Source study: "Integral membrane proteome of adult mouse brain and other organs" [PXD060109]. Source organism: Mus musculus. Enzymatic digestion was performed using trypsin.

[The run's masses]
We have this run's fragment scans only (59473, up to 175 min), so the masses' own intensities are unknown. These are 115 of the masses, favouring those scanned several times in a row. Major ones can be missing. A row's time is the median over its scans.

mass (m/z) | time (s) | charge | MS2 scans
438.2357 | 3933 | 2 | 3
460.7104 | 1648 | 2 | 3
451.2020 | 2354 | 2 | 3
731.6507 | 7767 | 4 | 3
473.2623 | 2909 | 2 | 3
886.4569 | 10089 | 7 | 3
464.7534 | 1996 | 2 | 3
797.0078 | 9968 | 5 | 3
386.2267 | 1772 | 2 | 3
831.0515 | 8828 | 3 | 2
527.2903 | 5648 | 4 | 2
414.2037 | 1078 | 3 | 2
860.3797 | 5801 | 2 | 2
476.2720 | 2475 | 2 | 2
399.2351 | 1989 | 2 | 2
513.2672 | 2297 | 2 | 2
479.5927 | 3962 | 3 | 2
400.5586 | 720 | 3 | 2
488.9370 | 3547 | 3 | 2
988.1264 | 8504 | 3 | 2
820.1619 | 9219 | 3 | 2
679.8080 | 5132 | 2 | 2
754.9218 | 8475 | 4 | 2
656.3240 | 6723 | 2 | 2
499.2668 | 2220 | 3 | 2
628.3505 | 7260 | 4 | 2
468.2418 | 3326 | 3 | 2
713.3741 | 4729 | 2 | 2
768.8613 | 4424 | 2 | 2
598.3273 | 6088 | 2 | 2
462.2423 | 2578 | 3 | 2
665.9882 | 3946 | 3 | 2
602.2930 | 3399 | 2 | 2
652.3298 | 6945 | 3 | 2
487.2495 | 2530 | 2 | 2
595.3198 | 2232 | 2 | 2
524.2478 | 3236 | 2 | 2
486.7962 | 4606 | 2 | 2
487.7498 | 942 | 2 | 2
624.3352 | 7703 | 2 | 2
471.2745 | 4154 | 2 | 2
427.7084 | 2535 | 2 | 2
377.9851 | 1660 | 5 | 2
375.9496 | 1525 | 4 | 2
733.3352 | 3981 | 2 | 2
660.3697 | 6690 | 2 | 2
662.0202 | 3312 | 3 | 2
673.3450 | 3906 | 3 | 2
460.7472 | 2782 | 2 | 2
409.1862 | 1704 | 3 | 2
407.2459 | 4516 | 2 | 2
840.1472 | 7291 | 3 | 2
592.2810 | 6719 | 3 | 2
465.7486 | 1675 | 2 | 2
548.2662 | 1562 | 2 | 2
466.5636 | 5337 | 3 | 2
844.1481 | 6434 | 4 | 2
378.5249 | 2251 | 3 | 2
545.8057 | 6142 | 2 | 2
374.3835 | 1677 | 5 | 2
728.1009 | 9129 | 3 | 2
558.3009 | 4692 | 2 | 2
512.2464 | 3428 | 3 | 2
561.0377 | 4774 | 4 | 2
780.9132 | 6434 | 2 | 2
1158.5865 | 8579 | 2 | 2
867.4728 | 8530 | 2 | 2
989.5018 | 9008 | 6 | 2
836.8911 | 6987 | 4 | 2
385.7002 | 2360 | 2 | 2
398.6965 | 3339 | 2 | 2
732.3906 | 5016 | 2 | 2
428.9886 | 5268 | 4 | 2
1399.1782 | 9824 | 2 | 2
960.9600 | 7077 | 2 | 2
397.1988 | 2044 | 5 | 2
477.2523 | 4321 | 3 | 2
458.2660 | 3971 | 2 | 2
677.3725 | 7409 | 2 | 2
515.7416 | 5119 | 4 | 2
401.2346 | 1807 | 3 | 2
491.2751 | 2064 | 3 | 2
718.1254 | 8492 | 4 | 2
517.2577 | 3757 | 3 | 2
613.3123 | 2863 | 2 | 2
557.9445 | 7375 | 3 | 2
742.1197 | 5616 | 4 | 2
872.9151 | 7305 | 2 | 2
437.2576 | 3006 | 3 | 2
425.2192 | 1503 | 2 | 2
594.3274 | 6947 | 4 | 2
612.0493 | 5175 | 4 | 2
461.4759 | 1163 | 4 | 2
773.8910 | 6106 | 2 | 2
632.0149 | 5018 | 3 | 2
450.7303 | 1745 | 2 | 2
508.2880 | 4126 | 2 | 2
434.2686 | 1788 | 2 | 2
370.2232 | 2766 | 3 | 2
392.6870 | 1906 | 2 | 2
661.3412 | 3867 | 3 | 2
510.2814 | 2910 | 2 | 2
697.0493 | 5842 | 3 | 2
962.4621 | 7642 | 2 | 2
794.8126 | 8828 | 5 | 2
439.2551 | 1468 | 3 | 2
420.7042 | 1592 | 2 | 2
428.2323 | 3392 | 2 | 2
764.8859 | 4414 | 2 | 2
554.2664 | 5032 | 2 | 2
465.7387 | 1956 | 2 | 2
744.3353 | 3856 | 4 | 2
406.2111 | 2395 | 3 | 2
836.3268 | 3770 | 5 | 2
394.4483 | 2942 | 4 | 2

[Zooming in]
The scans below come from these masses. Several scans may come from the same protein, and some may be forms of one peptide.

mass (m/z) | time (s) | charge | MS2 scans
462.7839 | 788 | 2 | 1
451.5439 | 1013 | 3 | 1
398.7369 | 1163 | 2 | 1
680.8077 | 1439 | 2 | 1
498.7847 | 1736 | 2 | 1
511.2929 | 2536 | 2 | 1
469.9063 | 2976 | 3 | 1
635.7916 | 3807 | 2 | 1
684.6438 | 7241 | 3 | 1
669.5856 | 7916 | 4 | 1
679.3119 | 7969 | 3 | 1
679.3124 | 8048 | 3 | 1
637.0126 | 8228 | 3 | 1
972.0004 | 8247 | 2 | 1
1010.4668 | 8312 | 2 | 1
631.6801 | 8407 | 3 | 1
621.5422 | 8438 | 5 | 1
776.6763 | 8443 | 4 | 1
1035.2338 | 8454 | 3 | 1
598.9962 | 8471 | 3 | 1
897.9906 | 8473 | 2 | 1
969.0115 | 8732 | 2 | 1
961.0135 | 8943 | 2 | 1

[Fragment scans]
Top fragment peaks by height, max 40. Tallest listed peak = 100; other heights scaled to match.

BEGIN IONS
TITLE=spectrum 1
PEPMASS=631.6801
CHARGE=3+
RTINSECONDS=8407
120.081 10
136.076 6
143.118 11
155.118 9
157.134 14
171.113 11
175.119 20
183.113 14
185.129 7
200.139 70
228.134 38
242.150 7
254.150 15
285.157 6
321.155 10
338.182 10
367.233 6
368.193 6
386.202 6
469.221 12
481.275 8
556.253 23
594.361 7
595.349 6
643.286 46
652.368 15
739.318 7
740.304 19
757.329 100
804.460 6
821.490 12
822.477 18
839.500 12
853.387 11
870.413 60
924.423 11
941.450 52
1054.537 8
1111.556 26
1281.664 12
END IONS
First choice: NLGTLLGLGLALNSSMYR
Estimated probability: 0.99
Alternative assignments: none found
Protein: Glucose-6-phosphatase catalytic subunit 1 (G6pc1, P35576)
Fragment annotation: [(175.119, "y1"), (338.182, "y2"), (469.221, "y3"), (556.253, "y4"), (643.286, "y5"), (757.329, "y6"), (870.413, "y7"), (941.450, "y8"), (1054.537, "y9"), (1111.556, "y10"), (1281.664, "y12"), (228.134, "b2"), (285.157, "b3"), (386.202, "b4"), (839.500, "b9"), (321.155, "y2-NH3"), (739.318, "y6-H2O"), (740.304, "y6-NH3"), (853.387, "y7-NH3"), (924.423, "y8-NH3"), (368.193, "b4-H2O"), (481.275, "b5-H2O"), (594.361, "b6-H2O"), (595.349, "b6-NH3"), (652.368, "b7-NH3"), (821.490, "b9-H2O"), (822.477, "b9-NH3"), (200.139, "a2"), (143.118, "int(LG-CO)"), (157.134, "int(LA-CO)"), (171.113, "int(LG)"), (185.129, "int(LA)"), (242.150, "int(GLA)"), (136.076, "imm Y")]

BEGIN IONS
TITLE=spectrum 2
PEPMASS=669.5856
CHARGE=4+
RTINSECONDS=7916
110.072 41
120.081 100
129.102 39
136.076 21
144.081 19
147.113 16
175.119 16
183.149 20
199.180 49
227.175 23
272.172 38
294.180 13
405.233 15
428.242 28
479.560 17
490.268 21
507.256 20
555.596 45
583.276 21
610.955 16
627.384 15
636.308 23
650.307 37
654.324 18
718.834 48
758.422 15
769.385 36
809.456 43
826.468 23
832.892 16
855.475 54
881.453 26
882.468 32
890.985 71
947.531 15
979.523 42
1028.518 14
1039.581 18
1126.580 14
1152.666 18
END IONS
First choice: RWC[+57.0215]ERPEWVHLDTTPFASLFK
Estimated probability: 0.90
Alternative assignments: none found
Protein: Glucose-6-phosphatase catalytic subunit 1 (G6pc1, P35576)
Fragment annotation: [(147.113, "y1"), (294.180, "y2"), (809.456, "y7"), (405.233, "y7^2+"), (1126.580, "y10"), (650.307, "b9^2+"), (718.834, "b10^2+"), (479.560, "b10^3+"), (832.892, "b12^2+"), (555.596, "b12^3+"), (129.102, "y1-H2O"), (110.072, "imm H"), (120.081, "imm F")]

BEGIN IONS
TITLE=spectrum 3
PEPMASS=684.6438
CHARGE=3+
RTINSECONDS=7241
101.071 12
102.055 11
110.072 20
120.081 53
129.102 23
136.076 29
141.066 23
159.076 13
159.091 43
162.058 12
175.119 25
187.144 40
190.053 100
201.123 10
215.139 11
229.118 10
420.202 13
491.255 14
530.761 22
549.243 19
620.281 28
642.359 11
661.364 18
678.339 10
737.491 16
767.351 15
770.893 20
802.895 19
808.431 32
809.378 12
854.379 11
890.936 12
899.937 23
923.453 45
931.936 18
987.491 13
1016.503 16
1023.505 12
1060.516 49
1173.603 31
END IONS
First choice: [+42.0106]-M[+15.9949]EEGM[+15.9949]NILHDFGIQSTR
Estimated probability: 0.99
Alternative assignments: none found
Protein: Glucose-6-phosphatase catalytic subunit 1 (G6pc1, P35576)
Fragment annotation: [(175.119, "y1"), (491.255, "y4"), (661.364, "y6"), (808.431, "y7"), (923.453, "y8"), (1060.516, "y9"), (530.761, "y9^2+"), (1173.603, "y10"), (802.895, "y14^2+"), (931.936, "y16^2+"), (190.053, "b1"), (770.893, "y14-CH4SO^2+"), (899.937, "y16-CH4SO^2+"), (162.058, "a1"), (101.071, "imm Q"), (102.055, "imm E"), (110.072, "imm H"), (120.081, "imm F")]

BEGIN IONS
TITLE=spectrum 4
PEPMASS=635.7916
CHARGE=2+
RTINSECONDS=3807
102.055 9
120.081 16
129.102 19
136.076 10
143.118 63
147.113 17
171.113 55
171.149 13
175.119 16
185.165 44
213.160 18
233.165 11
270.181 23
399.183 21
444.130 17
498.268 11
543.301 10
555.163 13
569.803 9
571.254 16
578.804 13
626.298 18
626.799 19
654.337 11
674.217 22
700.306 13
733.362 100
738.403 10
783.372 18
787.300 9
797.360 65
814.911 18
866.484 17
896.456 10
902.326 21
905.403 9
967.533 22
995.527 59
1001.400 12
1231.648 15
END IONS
First choice: AVVVDITEHC[+47.9847]H
Estimated probability: 0.85
Alternative assignments: none found
Protein: High affinity copper uptake protein 1 (Slc31a1, Q8K211)
Fragment annotation: [(444.130, "y3"), (674.217, "y5"), (787.300, "y6"), (902.326, "y7"), (1001.400, "y8"), (171.113, "b2"), (270.181, "b3"), (555.163, "y4-H2O"), (143.118, "a2"), (102.055, "imm E")]

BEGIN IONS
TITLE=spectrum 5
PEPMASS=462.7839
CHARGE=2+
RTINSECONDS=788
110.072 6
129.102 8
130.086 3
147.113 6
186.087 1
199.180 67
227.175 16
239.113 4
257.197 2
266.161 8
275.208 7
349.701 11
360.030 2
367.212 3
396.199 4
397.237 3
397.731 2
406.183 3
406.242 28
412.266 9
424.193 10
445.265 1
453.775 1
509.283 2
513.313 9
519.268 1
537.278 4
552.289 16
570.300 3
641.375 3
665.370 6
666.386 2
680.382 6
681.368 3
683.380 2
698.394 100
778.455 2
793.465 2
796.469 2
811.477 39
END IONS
First choice: ILGQTHKK
Estimated probability: 0.99
Alternative assignments: none found
Protein: Glucose-6-phosphatase catalytic subunit 1 (G6pc1, P35576)
Fragment annotation: [(147.113, "y1"), (275.208, "y2"), (412.266, "y3"), (513.313, "y4"), (641.375, "y5"), (698.394, "y6"), (349.701, "y6^2+"), (811.477, "y7"), (406.242, "y7^2+"), (227.175, "b2"), (778.455, "b7"), (129.102, "y1-H2O"), (130.086, "y1-NH3"), (257.197, "y2-H2O"), (680.382, "y6-H2O"), (681.368, "y6-NH3"), (793.465, "y7-H2O"), (397.237, "y7-H2O^2+"), (397.731, "y7-NH3^2+"), (199.180, "a2"), (453.775, "precursor-H2O^2+"), (186.087, "int(GQ)"), (239.113, "int(TH)"), (266.161, "int(HK)"), (367.212, "int(THK)"), (424.193, "int(GQTH)"), (110.072, "imm H")]

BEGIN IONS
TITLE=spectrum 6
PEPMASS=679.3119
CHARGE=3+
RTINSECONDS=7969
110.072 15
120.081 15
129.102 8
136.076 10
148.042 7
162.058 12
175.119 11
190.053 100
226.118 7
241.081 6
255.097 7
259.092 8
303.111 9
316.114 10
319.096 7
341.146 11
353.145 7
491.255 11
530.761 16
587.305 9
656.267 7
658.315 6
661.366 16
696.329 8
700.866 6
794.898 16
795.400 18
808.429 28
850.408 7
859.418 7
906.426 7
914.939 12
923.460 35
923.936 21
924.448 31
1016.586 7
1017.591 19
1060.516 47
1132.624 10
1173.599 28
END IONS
Compared with scan 3, the neutral mass is about 16.00 Da lighter. The peaks in common include that scan's y1, y4, y6, y7, y8, y9, y9^2+ and y10. Shifted by that mass, divided by the ion's charge: that scan's y14^2+ to 794.898, y16^2+ to 923.936.
First choice: [+42.0106]-M[+15.9949]EEGMNILHDFGIQSTR
Estimated probability: 0.99
Alternative assignments: none found
Protein: Glucose-6-phosphatase catalytic subunit 1 (G6pc1, P35576)
Fragment annotation: [(175.119, "y1"), (491.255, "y4"), (661.366, "y6"), (808.429, "y7"), (923.460, "y8"), (1060.516, "y9"), (530.761, "y9^2+"), (1173.599, "y10"), (587.305, "y10^2+"), (700.866, "y12^2+"), (794.898, "y14^2+"), (859.418, "y15^2+"), (923.936, "y16^2+"), (190.053, "b1"), (319.096, "b2"), (906.426, "y8-NH3"), (850.408, "y15-H2O^2+"), (914.939, "y16-H2O^2+"), (255.097, "b2-CH4SO"), (162.058, "a1"), (241.081, "int(EE-H2O)"), (259.092, "int(EE)"), (303.111, "int(GMN)"), (316.114, "int(EEG)"), (110.072, "imm H"), (120.081, "imm F"), (795.400, "y14^2+ isotope")]

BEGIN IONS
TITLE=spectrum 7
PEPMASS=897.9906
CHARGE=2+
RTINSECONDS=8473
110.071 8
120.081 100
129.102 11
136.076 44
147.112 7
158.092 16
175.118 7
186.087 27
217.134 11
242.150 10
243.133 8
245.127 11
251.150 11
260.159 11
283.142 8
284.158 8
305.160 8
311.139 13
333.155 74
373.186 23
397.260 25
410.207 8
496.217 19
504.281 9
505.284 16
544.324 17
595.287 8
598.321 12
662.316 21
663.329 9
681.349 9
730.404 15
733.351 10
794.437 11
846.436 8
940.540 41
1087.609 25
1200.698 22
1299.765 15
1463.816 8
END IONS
First choice: NAFYVLFPIWFHLK
Estimated probability: 0.99
Alternative assignments: none found
Protein: Glucose-6-phosphatase catalytic subunit 1 (G6pc1, P35576)
Fragment annotation: [(147.112, "y1"), (397.260, "y3"), (544.324, "y4"), (730.404, "y5"), (940.540, "y7"), (1087.609, "y8"), (1200.698, "y9"), (1299.765, "y10"), (186.087, "b2"), (333.155, "b3"), (496.217, "b4"), (595.287, "b5"), (129.102, "y1-H2O"), (158.092, "a2"), (305.160, "a3"), (217.134, "int(FP-CO)"), (245.127, "int(FP)"), (251.150, "int(HL)"), (283.142, "int(FY-CO)"), (311.139, "int(FY)"), (410.207, "int(FYV)"), (681.349, "int(PIWFH)"), (794.437, "int(PIWFHL)"), (110.071, "imm H"), (120.081, "imm F"), (136.076, "imm Y")]

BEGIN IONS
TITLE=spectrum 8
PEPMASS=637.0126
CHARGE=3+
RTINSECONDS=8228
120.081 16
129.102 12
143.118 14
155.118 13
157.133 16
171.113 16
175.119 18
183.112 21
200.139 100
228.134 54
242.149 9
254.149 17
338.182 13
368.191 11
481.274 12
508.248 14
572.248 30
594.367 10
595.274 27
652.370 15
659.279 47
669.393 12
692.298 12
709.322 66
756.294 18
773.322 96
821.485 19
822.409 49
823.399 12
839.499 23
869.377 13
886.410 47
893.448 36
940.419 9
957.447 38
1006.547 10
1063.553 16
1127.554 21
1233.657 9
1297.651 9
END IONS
Compared with scan 1, this peptide measures about 16.00 Da heavier. The peaks in common include that scan's b2, b9, y1 and y2. Moved by the same mass: scan 1's y4 to 572.248, y5 to 659.279, y6 to 773.322, y7 to 886.410, y8 to 957.447.
First choice: NLGTLLGLGLALNSSM[+15.9949]YR
Estimated probability: 0.99
Alternative assignments: none found
Protein: Glucose-6-phosphatase catalytic subunit 1 (G6pc1, P35576)
Fragment annotation: [(175.119, "y1"), (338.182, "y2"), (572.248, "y4"), (659.279, "y5"), (773.322, "y6"), (886.410, "y7"), (957.447, "y8"), (1127.554, "y10"), (1297.651, "y12"), (228.134, "b2"), (669.393, "b7"), (839.499, "b9"), (508.248, "y4-CH4SO"), (709.322, "y6-CH4SO"), (756.294, "y6-NH3"), (822.409, "y7-CH4SO"), (869.377, "y7-NH3"), (893.448, "y8-CH4SO"), (940.419, "y8-NH3"), (1063.553, "y10-CH4SO"), (1233.657, "y12-CH4SO"), (368.191, "b4-H2O"), (481.274, "b5-H2O"), (594.367, "b6-H2O"), (652.370, "b7-NH3"), (821.485, "b9-H2O"), (200.139, "a2"), (143.118, "int(LG-CO)"), (171.113, "int(LG)"), (242.149, "int(GLA)")]

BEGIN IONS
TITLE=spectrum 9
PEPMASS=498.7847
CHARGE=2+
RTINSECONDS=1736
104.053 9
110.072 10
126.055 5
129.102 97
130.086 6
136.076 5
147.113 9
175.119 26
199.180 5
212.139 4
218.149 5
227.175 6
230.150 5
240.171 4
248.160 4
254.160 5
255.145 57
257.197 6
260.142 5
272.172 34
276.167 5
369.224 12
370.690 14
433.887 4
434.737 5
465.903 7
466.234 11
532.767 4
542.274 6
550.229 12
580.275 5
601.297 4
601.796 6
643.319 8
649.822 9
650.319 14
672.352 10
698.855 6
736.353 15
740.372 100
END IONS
First choice: KKPTYGFR
Estimated probability: 0.99
Alternative assignments: none found
Protein: Glucose-6-phosphatase catalytic subunit 1 (G6pc1, P35576)
Fragment annotation: [(175.119, "y1"), (542.274, "y4"), (643.319, "y5"), (740.372, "y6"), (370.690, "y6^2+"), (434.737, "y7^2+"), (257.197, "b2"), (240.171, "b2-NH3"), (136.076, "imm Y")]

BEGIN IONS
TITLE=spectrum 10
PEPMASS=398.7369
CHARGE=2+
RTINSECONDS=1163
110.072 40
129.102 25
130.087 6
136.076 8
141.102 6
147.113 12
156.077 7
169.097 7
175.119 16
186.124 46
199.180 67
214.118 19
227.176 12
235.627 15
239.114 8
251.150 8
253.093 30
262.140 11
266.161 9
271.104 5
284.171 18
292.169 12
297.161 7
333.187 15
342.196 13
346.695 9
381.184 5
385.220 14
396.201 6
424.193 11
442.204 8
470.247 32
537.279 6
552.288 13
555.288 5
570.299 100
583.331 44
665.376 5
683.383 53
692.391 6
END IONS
Against scan 5, the neutral mass is about 128.09 Da lighter. Shared peaks include scan 5's b2 and y1. Moved by the same mass, divided by the ion's charge: scan 5's y3 to 284.171 (y2 here), y4 to 385.220 (y3 here), y6 to 570.299 (y5 here), y7 to 683.383 (y6 here), y7^2+ to 342.196 (y6^2+ here).
First choice: ILGQTHK
Estimated probability: 0.99
Alternative assignments: none found
Protein: Glucose-6-phosphatase catalytic subunit 1 (G6pc1, P35576)
Fragment annotation: [(147.113, "y1"), (284.171, "y2"), (385.220, "y3"), (570.299, "y5"), (683.383, "y6"), (342.196, "y6^2+"), (227.176, "b2"), (129.102, "y1-H2O"), (130.087, "y1-NH3"), (266.161, "y2-H2O"), (552.288, "y5-H2O"), (665.376, "y6-H2O"), (333.187, "y6-H2O^2+"), (199.180, "a2"), (239.114, "int(TH)"), (424.193, "int(GQTH)"), (110.072, "imm H")]

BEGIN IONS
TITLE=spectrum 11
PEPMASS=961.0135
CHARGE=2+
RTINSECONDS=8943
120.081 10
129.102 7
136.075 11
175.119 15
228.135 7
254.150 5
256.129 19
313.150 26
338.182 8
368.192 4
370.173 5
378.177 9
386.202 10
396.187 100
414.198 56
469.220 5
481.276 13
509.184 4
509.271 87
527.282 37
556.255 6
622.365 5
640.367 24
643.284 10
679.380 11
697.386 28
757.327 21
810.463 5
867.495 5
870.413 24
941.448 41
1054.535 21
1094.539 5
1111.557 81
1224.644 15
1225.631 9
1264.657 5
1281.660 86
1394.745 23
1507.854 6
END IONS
Compared with scan 1, the neutral mass is about 27.99 Da heavier. Recurring here: scan 1's y4, y5, y6, y7, y8, y9, y10 and y12. Moved by the same mass: that scan's b2 to 256.129, b3 to 313.150, b4 to 414.198, b9 to 867.495.
First choice: [+27.9949]-NLGTLLGLGLALNSSMYR
Estimated probability: 0.90
Alternative assignments: none found
Protein: Glucose-6-phosphatase catalytic subunit 1 (G6pc1, P35576)
Fragment annotation: [(175.119, "y1"), (338.182, "y2"), (469.220, "y3"), (556.255, "y4"), (643.284, "y5"), (757.327, "y6"), (870.413, "y7"), (941.448, "y8"), (1054.535, "y9"), (1111.557, "y10"), (1224.644, "y11"), (1281.660, "y12"), (1394.745, "y13"), (256.129, "b2"), (313.150, "b3"), (414.198, "b4"), (527.282, "b5"), (640.367, "b6"), (697.386, "b7"), (810.463, "b8"), (867.495, "b9"), (1094.539, "y10-NH3"), (396.187, "b4-H2O"), (509.271, "b5-H2O"), (679.380, "b7-H2O"), (228.135, "a2"), (386.202, "a4"), (136.075, "imm Y")]

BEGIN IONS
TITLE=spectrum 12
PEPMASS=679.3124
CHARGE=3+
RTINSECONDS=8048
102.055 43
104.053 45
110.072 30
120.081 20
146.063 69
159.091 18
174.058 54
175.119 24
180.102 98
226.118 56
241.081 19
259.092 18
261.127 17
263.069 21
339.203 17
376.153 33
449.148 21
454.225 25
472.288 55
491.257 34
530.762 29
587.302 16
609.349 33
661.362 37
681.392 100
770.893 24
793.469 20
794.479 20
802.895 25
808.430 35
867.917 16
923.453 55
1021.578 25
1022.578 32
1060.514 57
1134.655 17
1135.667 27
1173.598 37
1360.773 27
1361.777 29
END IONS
Same precursor as scan 6. A modification may sit on another residue here, which would move the fragments between the two sites. The peaks in common include that scan's y4, y6, y7, y8, y9, y9^2+, y10 and y10^2+.
First choice: [+42.0106]-MEEGM[+15.9949]NILHDFGIQSTR
Estimated probability: 0.99
Alternative assignments: none found
Protein: Glucose-6-phosphatase catalytic subunit 1 (G6pc1, P35576)
Fragment annotation: [(175.119, "y1"), (491.257, "y4"), (661.362, "y6"), (808.430, "y7"), (923.453, "y8"), (1060.514, "y9"), (530.762, "y9^2+"), (1173.598, "y10"), (587.302, "y10^2+"), (802.895, "y14^2+"), (174.058, "b1"), (770.893, "y14-CH4SO^2+"), (146.063, "a1"), (241.081, "int(EE-H2O)"), (259.092, "int(EE)"), (102.055, "imm E"), (104.053, "imm M"), (110.072, "imm H"), (120.081, "imm F")]
Likely also present: IM[+15.9949]DWLPQIDLLAHPSIR (3+, m/z 678.70): b2 261.127, b3 376.153, y4 472.288, y5 609.349, y7 793.469, y9 1021.578, y10 1134.655

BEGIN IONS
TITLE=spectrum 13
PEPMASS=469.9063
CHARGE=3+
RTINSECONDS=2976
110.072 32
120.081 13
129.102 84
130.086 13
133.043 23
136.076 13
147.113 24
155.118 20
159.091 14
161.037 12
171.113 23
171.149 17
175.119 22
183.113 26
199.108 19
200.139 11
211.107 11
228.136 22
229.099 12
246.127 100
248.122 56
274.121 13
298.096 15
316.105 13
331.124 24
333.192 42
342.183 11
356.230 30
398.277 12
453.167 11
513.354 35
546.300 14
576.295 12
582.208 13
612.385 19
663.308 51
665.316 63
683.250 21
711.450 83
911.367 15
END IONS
First choice: KAVVVDITEHC[+57.0215]H
Estimated probability: 0.90
Alternative assignments: none found
Protein: High affinity copper uptake protein 1 (Slc31a1, Q8K211)
Fragment annotation: [(316.105, "y2"), (453.167, "y3"), (582.208, "y4"), (683.250, "y5"), (911.367, "y7"), (200.139, "b2"), (398.277, "b4"), (298.096, "y2-H2O"), (183.113, "b2-NH3"), (110.072, "imm H"), (133.043, "imm C(cam)")]

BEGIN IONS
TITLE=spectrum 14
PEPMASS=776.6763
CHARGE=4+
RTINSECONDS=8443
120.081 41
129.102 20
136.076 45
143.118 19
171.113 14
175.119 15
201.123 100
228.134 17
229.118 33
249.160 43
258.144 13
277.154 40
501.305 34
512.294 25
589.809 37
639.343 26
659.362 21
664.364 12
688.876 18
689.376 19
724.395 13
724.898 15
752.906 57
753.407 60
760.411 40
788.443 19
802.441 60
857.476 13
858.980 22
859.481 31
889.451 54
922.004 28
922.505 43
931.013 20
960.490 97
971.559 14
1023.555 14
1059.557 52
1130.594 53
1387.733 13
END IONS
First choice: IYLAAHFPHQVVAGVLSGIAVAETFSHIR
Estimated probability: 0.99
Alternative assignments: none found
Protein: Glucose-6-phosphatase catalytic subunit 1 (G6pc1, P35576)
Fragment annotation: [(175.119, "y1"), (512.294, "y4"), (659.362, "y5"), (760.411, "y6"), (889.451, "y7"), (960.490, "y8"), (1059.557, "y9"), (1130.594, "y10"), (1387.733, "y13"), (277.154, "b2"), (589.809, "b10^2+"), (639.343, "b11^2+"), (688.876, "b12^2+"), (724.395, "b13^2+"), (752.906, "b14^2+"), (802.441, "b15^2+"), (858.980, "b16^2+"), (931.013, "b18^2+"), (922.004, "b18-H2O^2+"), (249.160, "a2"), (143.118, "int(VA-CO)"), (171.113, "int(VA)"), (201.123, "int(LS)"), (228.134, "int(QV)"), (258.144, "int(LSG)"), (120.081, "imm F"), (136.076, "imm Y"), (689.376, "b12^2+ isotope"), (724.898, "b13^2+ isotope"), (753.407, "b14^2+ isotope"), (859.481, "b16^2+ isotope"), (922.505, "b18-H2O^2+ isotope")]

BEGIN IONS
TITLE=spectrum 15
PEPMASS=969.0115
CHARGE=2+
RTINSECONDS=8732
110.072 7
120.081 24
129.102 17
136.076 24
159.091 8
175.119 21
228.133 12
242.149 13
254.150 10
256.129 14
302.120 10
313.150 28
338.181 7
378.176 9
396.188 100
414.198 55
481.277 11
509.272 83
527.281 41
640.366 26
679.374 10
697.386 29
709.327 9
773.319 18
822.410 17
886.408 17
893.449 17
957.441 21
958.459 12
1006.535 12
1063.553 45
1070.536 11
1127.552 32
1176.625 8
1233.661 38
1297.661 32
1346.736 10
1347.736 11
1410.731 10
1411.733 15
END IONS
Relative to scan 11, this peptide measures about 16.00 Da heavier. Shared peaks include scan 11's b2, b3, b4, b5, b6, b7, y1 and y2. Shifted by that mass: scan 11's y6 to 773.319, y7 to 886.408, y8 to 957.441, y9 to 1070.536, y10 to 1127.552.
First choice: [+27.9949]-NLGTLLGLGLALNSSM[+15.9949]YR
Estimated probability: 0.90
Alternative assignments: none found
Protein: Glucose-6-phosphatase catalytic subunit 1 (G6pc1, P35576)
Fragment annotation: [(175.119, "y1"), (338.181, "y2"), (773.319, "y6"), (886.408, "y7"), (957.441, "y8"), (1070.536, "y9"), (1127.552, "y10"), (1297.661, "y12"), (1410.731, "y13"), (256.129, "b2"), (313.150, "b3"), (414.198, "b4"), (527.281, "b5"), (640.366, "b6"), (697.386, "b7"), (709.327, "y6-CH4SO"), (822.410, "y7-CH4SO"), (893.449, "y8-CH4SO"), (1006.535, "y9-CH4SO"), (1063.553, "y10-CH4SO"), (1233.661, "y12-CH4SO"), (1346.736, "y13-CH4SO"), (396.188, "b4-H2O"), (509.272, "b5-H2O"), (679.374, "b7-H2O"), (228.133, "a2"), (242.149, "int(GLA)"), (136.076, "imm Y"), (1347.736, "y13-CH4SO isotope"), (1411.733, "y13 isotope")]

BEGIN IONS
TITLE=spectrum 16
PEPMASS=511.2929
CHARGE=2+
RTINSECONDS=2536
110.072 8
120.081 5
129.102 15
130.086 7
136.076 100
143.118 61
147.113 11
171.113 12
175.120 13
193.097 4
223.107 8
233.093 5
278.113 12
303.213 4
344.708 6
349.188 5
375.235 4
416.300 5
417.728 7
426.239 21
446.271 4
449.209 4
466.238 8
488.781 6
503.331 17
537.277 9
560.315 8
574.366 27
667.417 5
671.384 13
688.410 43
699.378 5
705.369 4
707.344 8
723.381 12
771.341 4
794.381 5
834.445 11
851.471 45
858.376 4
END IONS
First choice: GIYNASLRK
Estimated probability: 0.99
Alternative assignments: none found
Protein: Glucose-6-phosphatase catalytic subunit 1 (G6pc1, P35576)
Fragment annotation: [(147.113, "y1"), (303.213, "y2"), (416.300, "y3"), (503.331, "y4"), (574.366, "y5"), (688.410, "y6"), (344.708, "y6^2+"), (851.471, "y7"), (426.239, "y7^2+"), (171.113, "b2"), (129.102, "y1-H2O"), (130.086, "y1-NH3"), (671.384, "y6-NH3"), (834.445, "y7-NH3"), (417.728, "y7-NH3^2+"), (143.118, "a2"), (278.113, "int(YN)"), (136.076, "imm Y")]

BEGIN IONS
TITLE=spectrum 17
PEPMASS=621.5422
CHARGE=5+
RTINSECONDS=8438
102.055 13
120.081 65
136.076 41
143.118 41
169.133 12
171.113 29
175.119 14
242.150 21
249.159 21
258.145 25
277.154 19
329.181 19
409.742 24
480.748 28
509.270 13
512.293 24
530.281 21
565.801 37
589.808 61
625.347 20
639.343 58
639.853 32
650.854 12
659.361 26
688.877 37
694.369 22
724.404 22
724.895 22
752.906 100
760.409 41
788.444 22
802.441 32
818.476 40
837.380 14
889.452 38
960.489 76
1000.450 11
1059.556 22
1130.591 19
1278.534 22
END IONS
The same neutral mass as scan 14, at another charge and at about the same time. Shared peaks include scan 14's y1, y4, y5, y6, y7, y8, y9 and y10.
First choice: IYLAAHFPHQVVAGVLSGIAVAETFSHIR
Estimated probability: 0.99
Alternative assignments: none found
Protein: Glucose-6-phosphatase catalytic subunit 1 (G6pc1, P35576)
Fragment annotation: [(175.119, "y1"), (512.293, "y4"), (659.361, "y5"), (760.409, "y6"), (889.452, "y7"), (960.489, "y8"), (480.748, "y8^2+"), (1059.556, "y9"), (530.281, "y9^2+"), (1130.591, "y10"), (565.801, "y10^2+"), (650.854, "y12^2+"), (694.369, "y13^2+"), (277.154, "b2"), (589.808, "b10^2+"), (639.343, "b11^2+"), (688.877, "b12^2+"), (752.906, "b14^2+"), (802.441, "b15^2+"), (249.159, "a2"), (143.118, "int(VA-CO)"), (171.113, "int(VA)"), (242.150, "int(GIA)"), (258.145, "int(LSG)"), (329.181, "int(SGIA)"), (102.055, "imm E"), (120.081, "imm F"), (136.076, "imm Y")]
Likely also present: DNSAAHQIYYDLFEPVLSQFK (4+, m/z 622.06): y4 509.270, y7 818.476, b8 837.380, b9 1000.450, b11 1278.534

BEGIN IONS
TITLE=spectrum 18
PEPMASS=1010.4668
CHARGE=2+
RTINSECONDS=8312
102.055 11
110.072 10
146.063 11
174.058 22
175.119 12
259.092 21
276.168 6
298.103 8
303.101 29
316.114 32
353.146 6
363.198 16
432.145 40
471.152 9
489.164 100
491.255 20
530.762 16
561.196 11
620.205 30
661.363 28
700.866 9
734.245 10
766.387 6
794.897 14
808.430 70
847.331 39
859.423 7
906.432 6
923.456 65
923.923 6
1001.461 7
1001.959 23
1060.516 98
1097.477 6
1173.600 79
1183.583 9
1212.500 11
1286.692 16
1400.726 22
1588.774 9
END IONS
Against scan 6, the neutral mass is about 15.99 Da lighter. The peaks in common include scan 6's y7, y8, y9, y9^2+, y10, y12^2+, y14^2+ and y15^2+. Moved by the same mass: that scan's b1 to 174.058, b2 to 303.101.
First choice: [+42.0106]-MEEGMNILHDFGIQSTR
Estimated probability: 0.99
Alternative assignments: none found
Protein: Glucose-6-phosphatase catalytic subunit 1 (G6pc1, P35576)
Fragment annotation: [(175.119, "y1"), (276.168, "y2"), (363.198, "y3"), (491.255, "y4"), (661.363, "y6"), (808.430, "y7"), (923.456, "y8"), (1060.516, "y9"), (530.762, "y9^2+"), (1173.600, "y10"), (1286.692, "y11"), (1400.726, "y12"), (700.866, "y12^2+"), (766.387, "y13^2+"), (1588.774, "y14"), (794.897, "y14^2+"), (859.423, "y15^2+"), (174.058, "b1"), (303.101, "b2"), (432.145, "b3"), (489.164, "b4"), (620.205, "b5"), (734.245, "b6"), (847.331, "b7"), (1097.477, "b9"), (1212.500, "b10"), (906.432, "y8-NH3"), (471.152, "b4-H2O"), (146.063, "a1"), (1001.461, "precursor-H2O^2+"), (1001.959, "precursor-NH3^2+"), (259.092, "int(EE)"), (298.103, "int(EEG-H2O)"), (316.114, "int(EEG)"), (102.055, "imm E"), (110.072, "imm H")]

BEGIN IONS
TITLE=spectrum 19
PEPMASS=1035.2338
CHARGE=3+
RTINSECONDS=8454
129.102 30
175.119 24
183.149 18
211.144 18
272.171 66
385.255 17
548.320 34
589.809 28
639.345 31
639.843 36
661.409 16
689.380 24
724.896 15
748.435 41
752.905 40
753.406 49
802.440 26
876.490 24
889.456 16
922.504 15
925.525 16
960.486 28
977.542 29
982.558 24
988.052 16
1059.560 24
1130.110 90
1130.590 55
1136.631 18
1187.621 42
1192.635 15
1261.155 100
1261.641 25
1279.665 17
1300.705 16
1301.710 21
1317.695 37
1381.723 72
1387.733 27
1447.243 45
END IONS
Same neutral mass as scan 14, at another charge and at about the same time. The peaks in common include scan 14's b14^2+, b15^2+, y1, y7, y8, y9, y10 and y13.
First choice: IYLAAHFPHQVVAGVLSGIAVAETFSHIR
Estimated probability: 0.90
Alternative assignments: none found
Protein: Glucose-6-phosphatase catalytic subunit 1 (G6pc1, P35576)
Fragment annotation: [(175.119, "y1"), (889.456, "y7"), (960.486, "y8"), (1059.560, "y9"), (1130.590, "y10"), (1300.705, "y12"), (1387.733, "y13"), (589.809, "b10^2+"), (639.345, "b11^2+"), (752.905, "b14^2+"), (802.440, "b15^2+"), (922.504, "b18-NH3^2+"), (639.843, "b11^2+ isotope"), (753.406, "b14^2+ isotope"), (1301.710, "y12 isotope")]

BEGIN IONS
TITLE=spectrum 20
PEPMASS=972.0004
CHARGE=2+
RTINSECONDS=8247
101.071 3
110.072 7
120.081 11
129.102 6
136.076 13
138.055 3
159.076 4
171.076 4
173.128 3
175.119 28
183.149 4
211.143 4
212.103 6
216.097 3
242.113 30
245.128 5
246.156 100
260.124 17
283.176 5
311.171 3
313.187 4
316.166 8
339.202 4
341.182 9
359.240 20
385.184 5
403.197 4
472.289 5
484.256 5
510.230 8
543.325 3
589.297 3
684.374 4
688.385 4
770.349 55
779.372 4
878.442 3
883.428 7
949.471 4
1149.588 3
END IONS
First choice: SATVPFASVSLIPYC[+47.9847]LAR
Estimated probability: 0.40
Alternative assignments: none found
Protein: Glucose-6-phosphatase catalytic subunit 1 (G6pc1, P35576), if the peptide is right
Fragment annotation: [(175.119, "y1"), (246.156, "y2"), (359.240, "y3"), (510.230, "y4"), (770.349, "y6"), (883.428, "y7"), (159.076, "b2"), (260.124, "b3"), (242.113, "b3-H2O"), (341.182, "b4-H2O"), (183.149, "int(IP-CO)"), (211.143, "int(IP)"), (245.128, "int(PF)"), (316.166, "int(PFA)"), (403.197, "int(PFAS)"), (589.297, "int(PFASVS)"), (120.081, "imm F"), (136.076, "imm Y")]

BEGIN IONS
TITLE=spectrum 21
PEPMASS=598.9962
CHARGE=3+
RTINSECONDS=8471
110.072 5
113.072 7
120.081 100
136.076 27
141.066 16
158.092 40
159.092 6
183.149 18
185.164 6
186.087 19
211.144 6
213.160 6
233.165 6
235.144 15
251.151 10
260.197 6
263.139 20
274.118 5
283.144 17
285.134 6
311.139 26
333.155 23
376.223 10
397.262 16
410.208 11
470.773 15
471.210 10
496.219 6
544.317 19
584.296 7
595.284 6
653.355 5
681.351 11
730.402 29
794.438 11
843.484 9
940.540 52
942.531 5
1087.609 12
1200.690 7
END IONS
Same neutral mass as scan 7, at another charge and at about the same time. The peaks in common include scan 7's b3, b4, b5, y4, y5, y7, y8 and y9.
First choice: NAFYVLFPIWFHLK
Estimated probability: 0.99
Alternative assignments: none found
Protein: Glucose-6-phosphatase catalytic subunit 1 (G6pc1, P35576)
Fragment annotation: [(260.197, "y2"), (544.317, "y4"), (730.402, "y5"), (843.484, "y6"), (940.540, "y7"), (470.773, "y7^2+"), (1087.609, "y8"), (1200.690, "y9"), (186.087, "b2"), (333.155, "b3"), (496.219, "b4"), (595.284, "b5"), (158.092, "a2"), (183.149, "int(PI-CO)"), (185.164, "int(VL-CO)"), (211.144, "int(PI)"), (213.160, "int(VL)"), (235.144, "int(YV-CO)"), (251.151, "int(HL)"), (263.139, "int(YV)"), (283.144, "int(FY-CO)"), (285.134, "int(FH)"), (311.139, "int(FY)"), (376.223, "int(YVL)"), (410.208, "int(FYV)"), (471.210, "int(WFH)"), (584.296, "int(IWFH)"), (681.351, "int(PIWFH)"), (794.438, "int(PIWFHL)"), (110.072, "imm H"), (120.081, "imm F"), (136.076, "imm Y"), (159.092, "imm W")]

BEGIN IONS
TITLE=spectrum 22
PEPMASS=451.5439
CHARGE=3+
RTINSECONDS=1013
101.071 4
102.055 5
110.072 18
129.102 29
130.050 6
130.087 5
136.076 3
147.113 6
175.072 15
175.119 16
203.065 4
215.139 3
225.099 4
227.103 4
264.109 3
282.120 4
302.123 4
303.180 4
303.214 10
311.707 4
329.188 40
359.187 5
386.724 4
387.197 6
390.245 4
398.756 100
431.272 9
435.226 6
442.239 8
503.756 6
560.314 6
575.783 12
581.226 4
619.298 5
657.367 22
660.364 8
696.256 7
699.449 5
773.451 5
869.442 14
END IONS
First choice: DSGSHPDPEKQR
Estimated probability: 0.99
Alternative assignments: none found
Protein: Proton-coupled zinc antiporter SLC30A2 (Slc30a2, Q2HJ10)
Fragment annotation: [(175.119, "y1"), (303.180, "y2"), (431.272, "y3"), (560.314, "y4"), (657.367, "y5"), (329.188, "y5^2+"), (869.442, "y7"), (435.226, "y7^2+"), (503.756, "y8^2+"), (575.783, "y10^2+"), (619.298, "y11^2+"), (203.065, "b2"), (581.226, "b6"), (696.256, "b7"), (175.072, "a2"), (225.099, "int(SH)"), (227.103, "int(PE)"), (264.109, "int(GSH-H2O)"), (282.120, "int(GSH)"), (101.071, "imm Q"), (102.055, "imm E"), (110.072, "imm H")]

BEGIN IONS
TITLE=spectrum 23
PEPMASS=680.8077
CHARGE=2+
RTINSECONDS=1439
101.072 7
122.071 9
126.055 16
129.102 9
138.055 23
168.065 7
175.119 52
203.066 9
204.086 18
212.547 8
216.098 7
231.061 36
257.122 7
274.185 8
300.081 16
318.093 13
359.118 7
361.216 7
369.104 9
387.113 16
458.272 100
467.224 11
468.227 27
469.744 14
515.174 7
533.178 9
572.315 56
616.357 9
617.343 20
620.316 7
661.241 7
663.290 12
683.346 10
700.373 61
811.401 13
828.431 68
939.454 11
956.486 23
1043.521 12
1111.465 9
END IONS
First choice: DDSSQQQNPSVR
Estimated probability: 0.99
Alternative assignments: none found
Protein: Proton-coupled zinc antiporter SLC30A2 (Slc30a2, Q2HJ10)
Fragment annotation: [(175.119, "y1"), (274.185, "y2"), (361.216, "y3"), (458.272, "y4"), (572.315, "y5"), (700.373, "y6"), (828.431, "y7"), (956.486, "y8"), (1043.521, "y9"), (231.061, "b2"), (318.093, "b3"), (533.178, "b5"), (661.241, "b6"), (683.346, "y6-NH3"), (811.401, "y7-NH3"), (939.454, "y8-NH3"), (469.744, "y8-H2O^2+"), (300.081, "b3-H2O"), (387.113, "b4-H2O"), (515.174, "b5-H2O"), (203.066, "a2"), (216.098, "int(SQ)"), (257.122, "int(QQ)"), (101.072, "imm Q")]

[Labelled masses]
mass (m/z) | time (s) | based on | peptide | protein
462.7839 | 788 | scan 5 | ILGQTHKK | G6pc1
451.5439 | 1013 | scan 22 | DSGSHPDPEKQR | Slc30a2
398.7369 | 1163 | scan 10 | ILGQTHK | G6pc1
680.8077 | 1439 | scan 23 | DDSSQQQNPSVR | Slc30a2
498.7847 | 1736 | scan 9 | KKPTYGFR | G6pc1
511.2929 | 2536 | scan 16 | GIYNASLRK | G6pc1
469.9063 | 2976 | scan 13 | KAVVVDITEHC[+57.0215]H | Slc31a1
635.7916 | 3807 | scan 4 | AVVVDITEHC[+47.9847]H | Slc31a1
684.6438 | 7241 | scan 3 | [+42.0106]-M[+15.9949]EEGM[+15.9949]NILHDFGIQSTR | G6pc1
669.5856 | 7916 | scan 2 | RWC[+57.0215]ERPEWVHLDTTPFASLFK | G6pc1
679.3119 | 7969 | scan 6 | [+42.0106]-M[+15.9949]EEGMNILHDFGIQSTR | G6pc1
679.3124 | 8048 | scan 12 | [+42.0106]-MEEGM[+15.9949]NILHDFGIQSTR | G6pc1
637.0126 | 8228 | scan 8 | NLGTLLGLGLALNSSM[+15.9949]YR | G6pc1
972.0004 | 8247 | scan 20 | SATVPFASVSLIPYC[+47.9847]LAR (only a guess) | G6pc1, if the peptide is right
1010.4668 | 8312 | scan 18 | [+42.0106]-MEEGMNILHDFGIQSTR | G6pc1
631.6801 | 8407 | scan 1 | NLGTLLGLGLALNSSMYR | G6pc1
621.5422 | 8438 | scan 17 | IYLAAHFPHQVVAGVLSGIAVAETFSHIR | G6pc1
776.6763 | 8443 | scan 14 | IYLAAHFPHQVVAGVLSGIAVAETFSHIR | G6pc1
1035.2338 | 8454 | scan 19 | IYLAAHFPHQVVAGVLSGIAVAETFSHIR | G6pc1
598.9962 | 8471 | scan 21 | NAFYVLFPIWFHLK | G6pc1
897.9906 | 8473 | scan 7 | NAFYVLFPIWFHLK | G6pc1
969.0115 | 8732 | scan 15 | [+27.9949]-NLGTLLGLGLALNSSM[+15.9949]YR | G6pc1
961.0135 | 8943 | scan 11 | [+27.9949]-NLGTLLGLGLALNSSMYR | G6pc1

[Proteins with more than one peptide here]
- Scans 1, 2, 3, 5, 6, 7, 8, 9, 10, 11, 12, 14, 15, 16, 17, 18, 19 and 21: 9 peptides of Glucose-6-phosphatase catalytic subunit 1 (G6pc1, P35576). These scans cover residues 1-17, 41-54, 142-149, 171-208, 243-281 and 348-355 of its 357 residues. Scan 20 may belong here too.
- Scans 4 and 13: 2 peptides of High affinity copper uptake protein 1 (Slc31a1, Q8K211). These scans cover residues 185-196 of its 196 residues.
- Scans 22 and 23: 2 peptides of Proton-coupled zinc antiporter SLC30A2 (Slc30a2, Q2HJ10). These scans cover residues 54-65 and 206-217 of its 371 residues.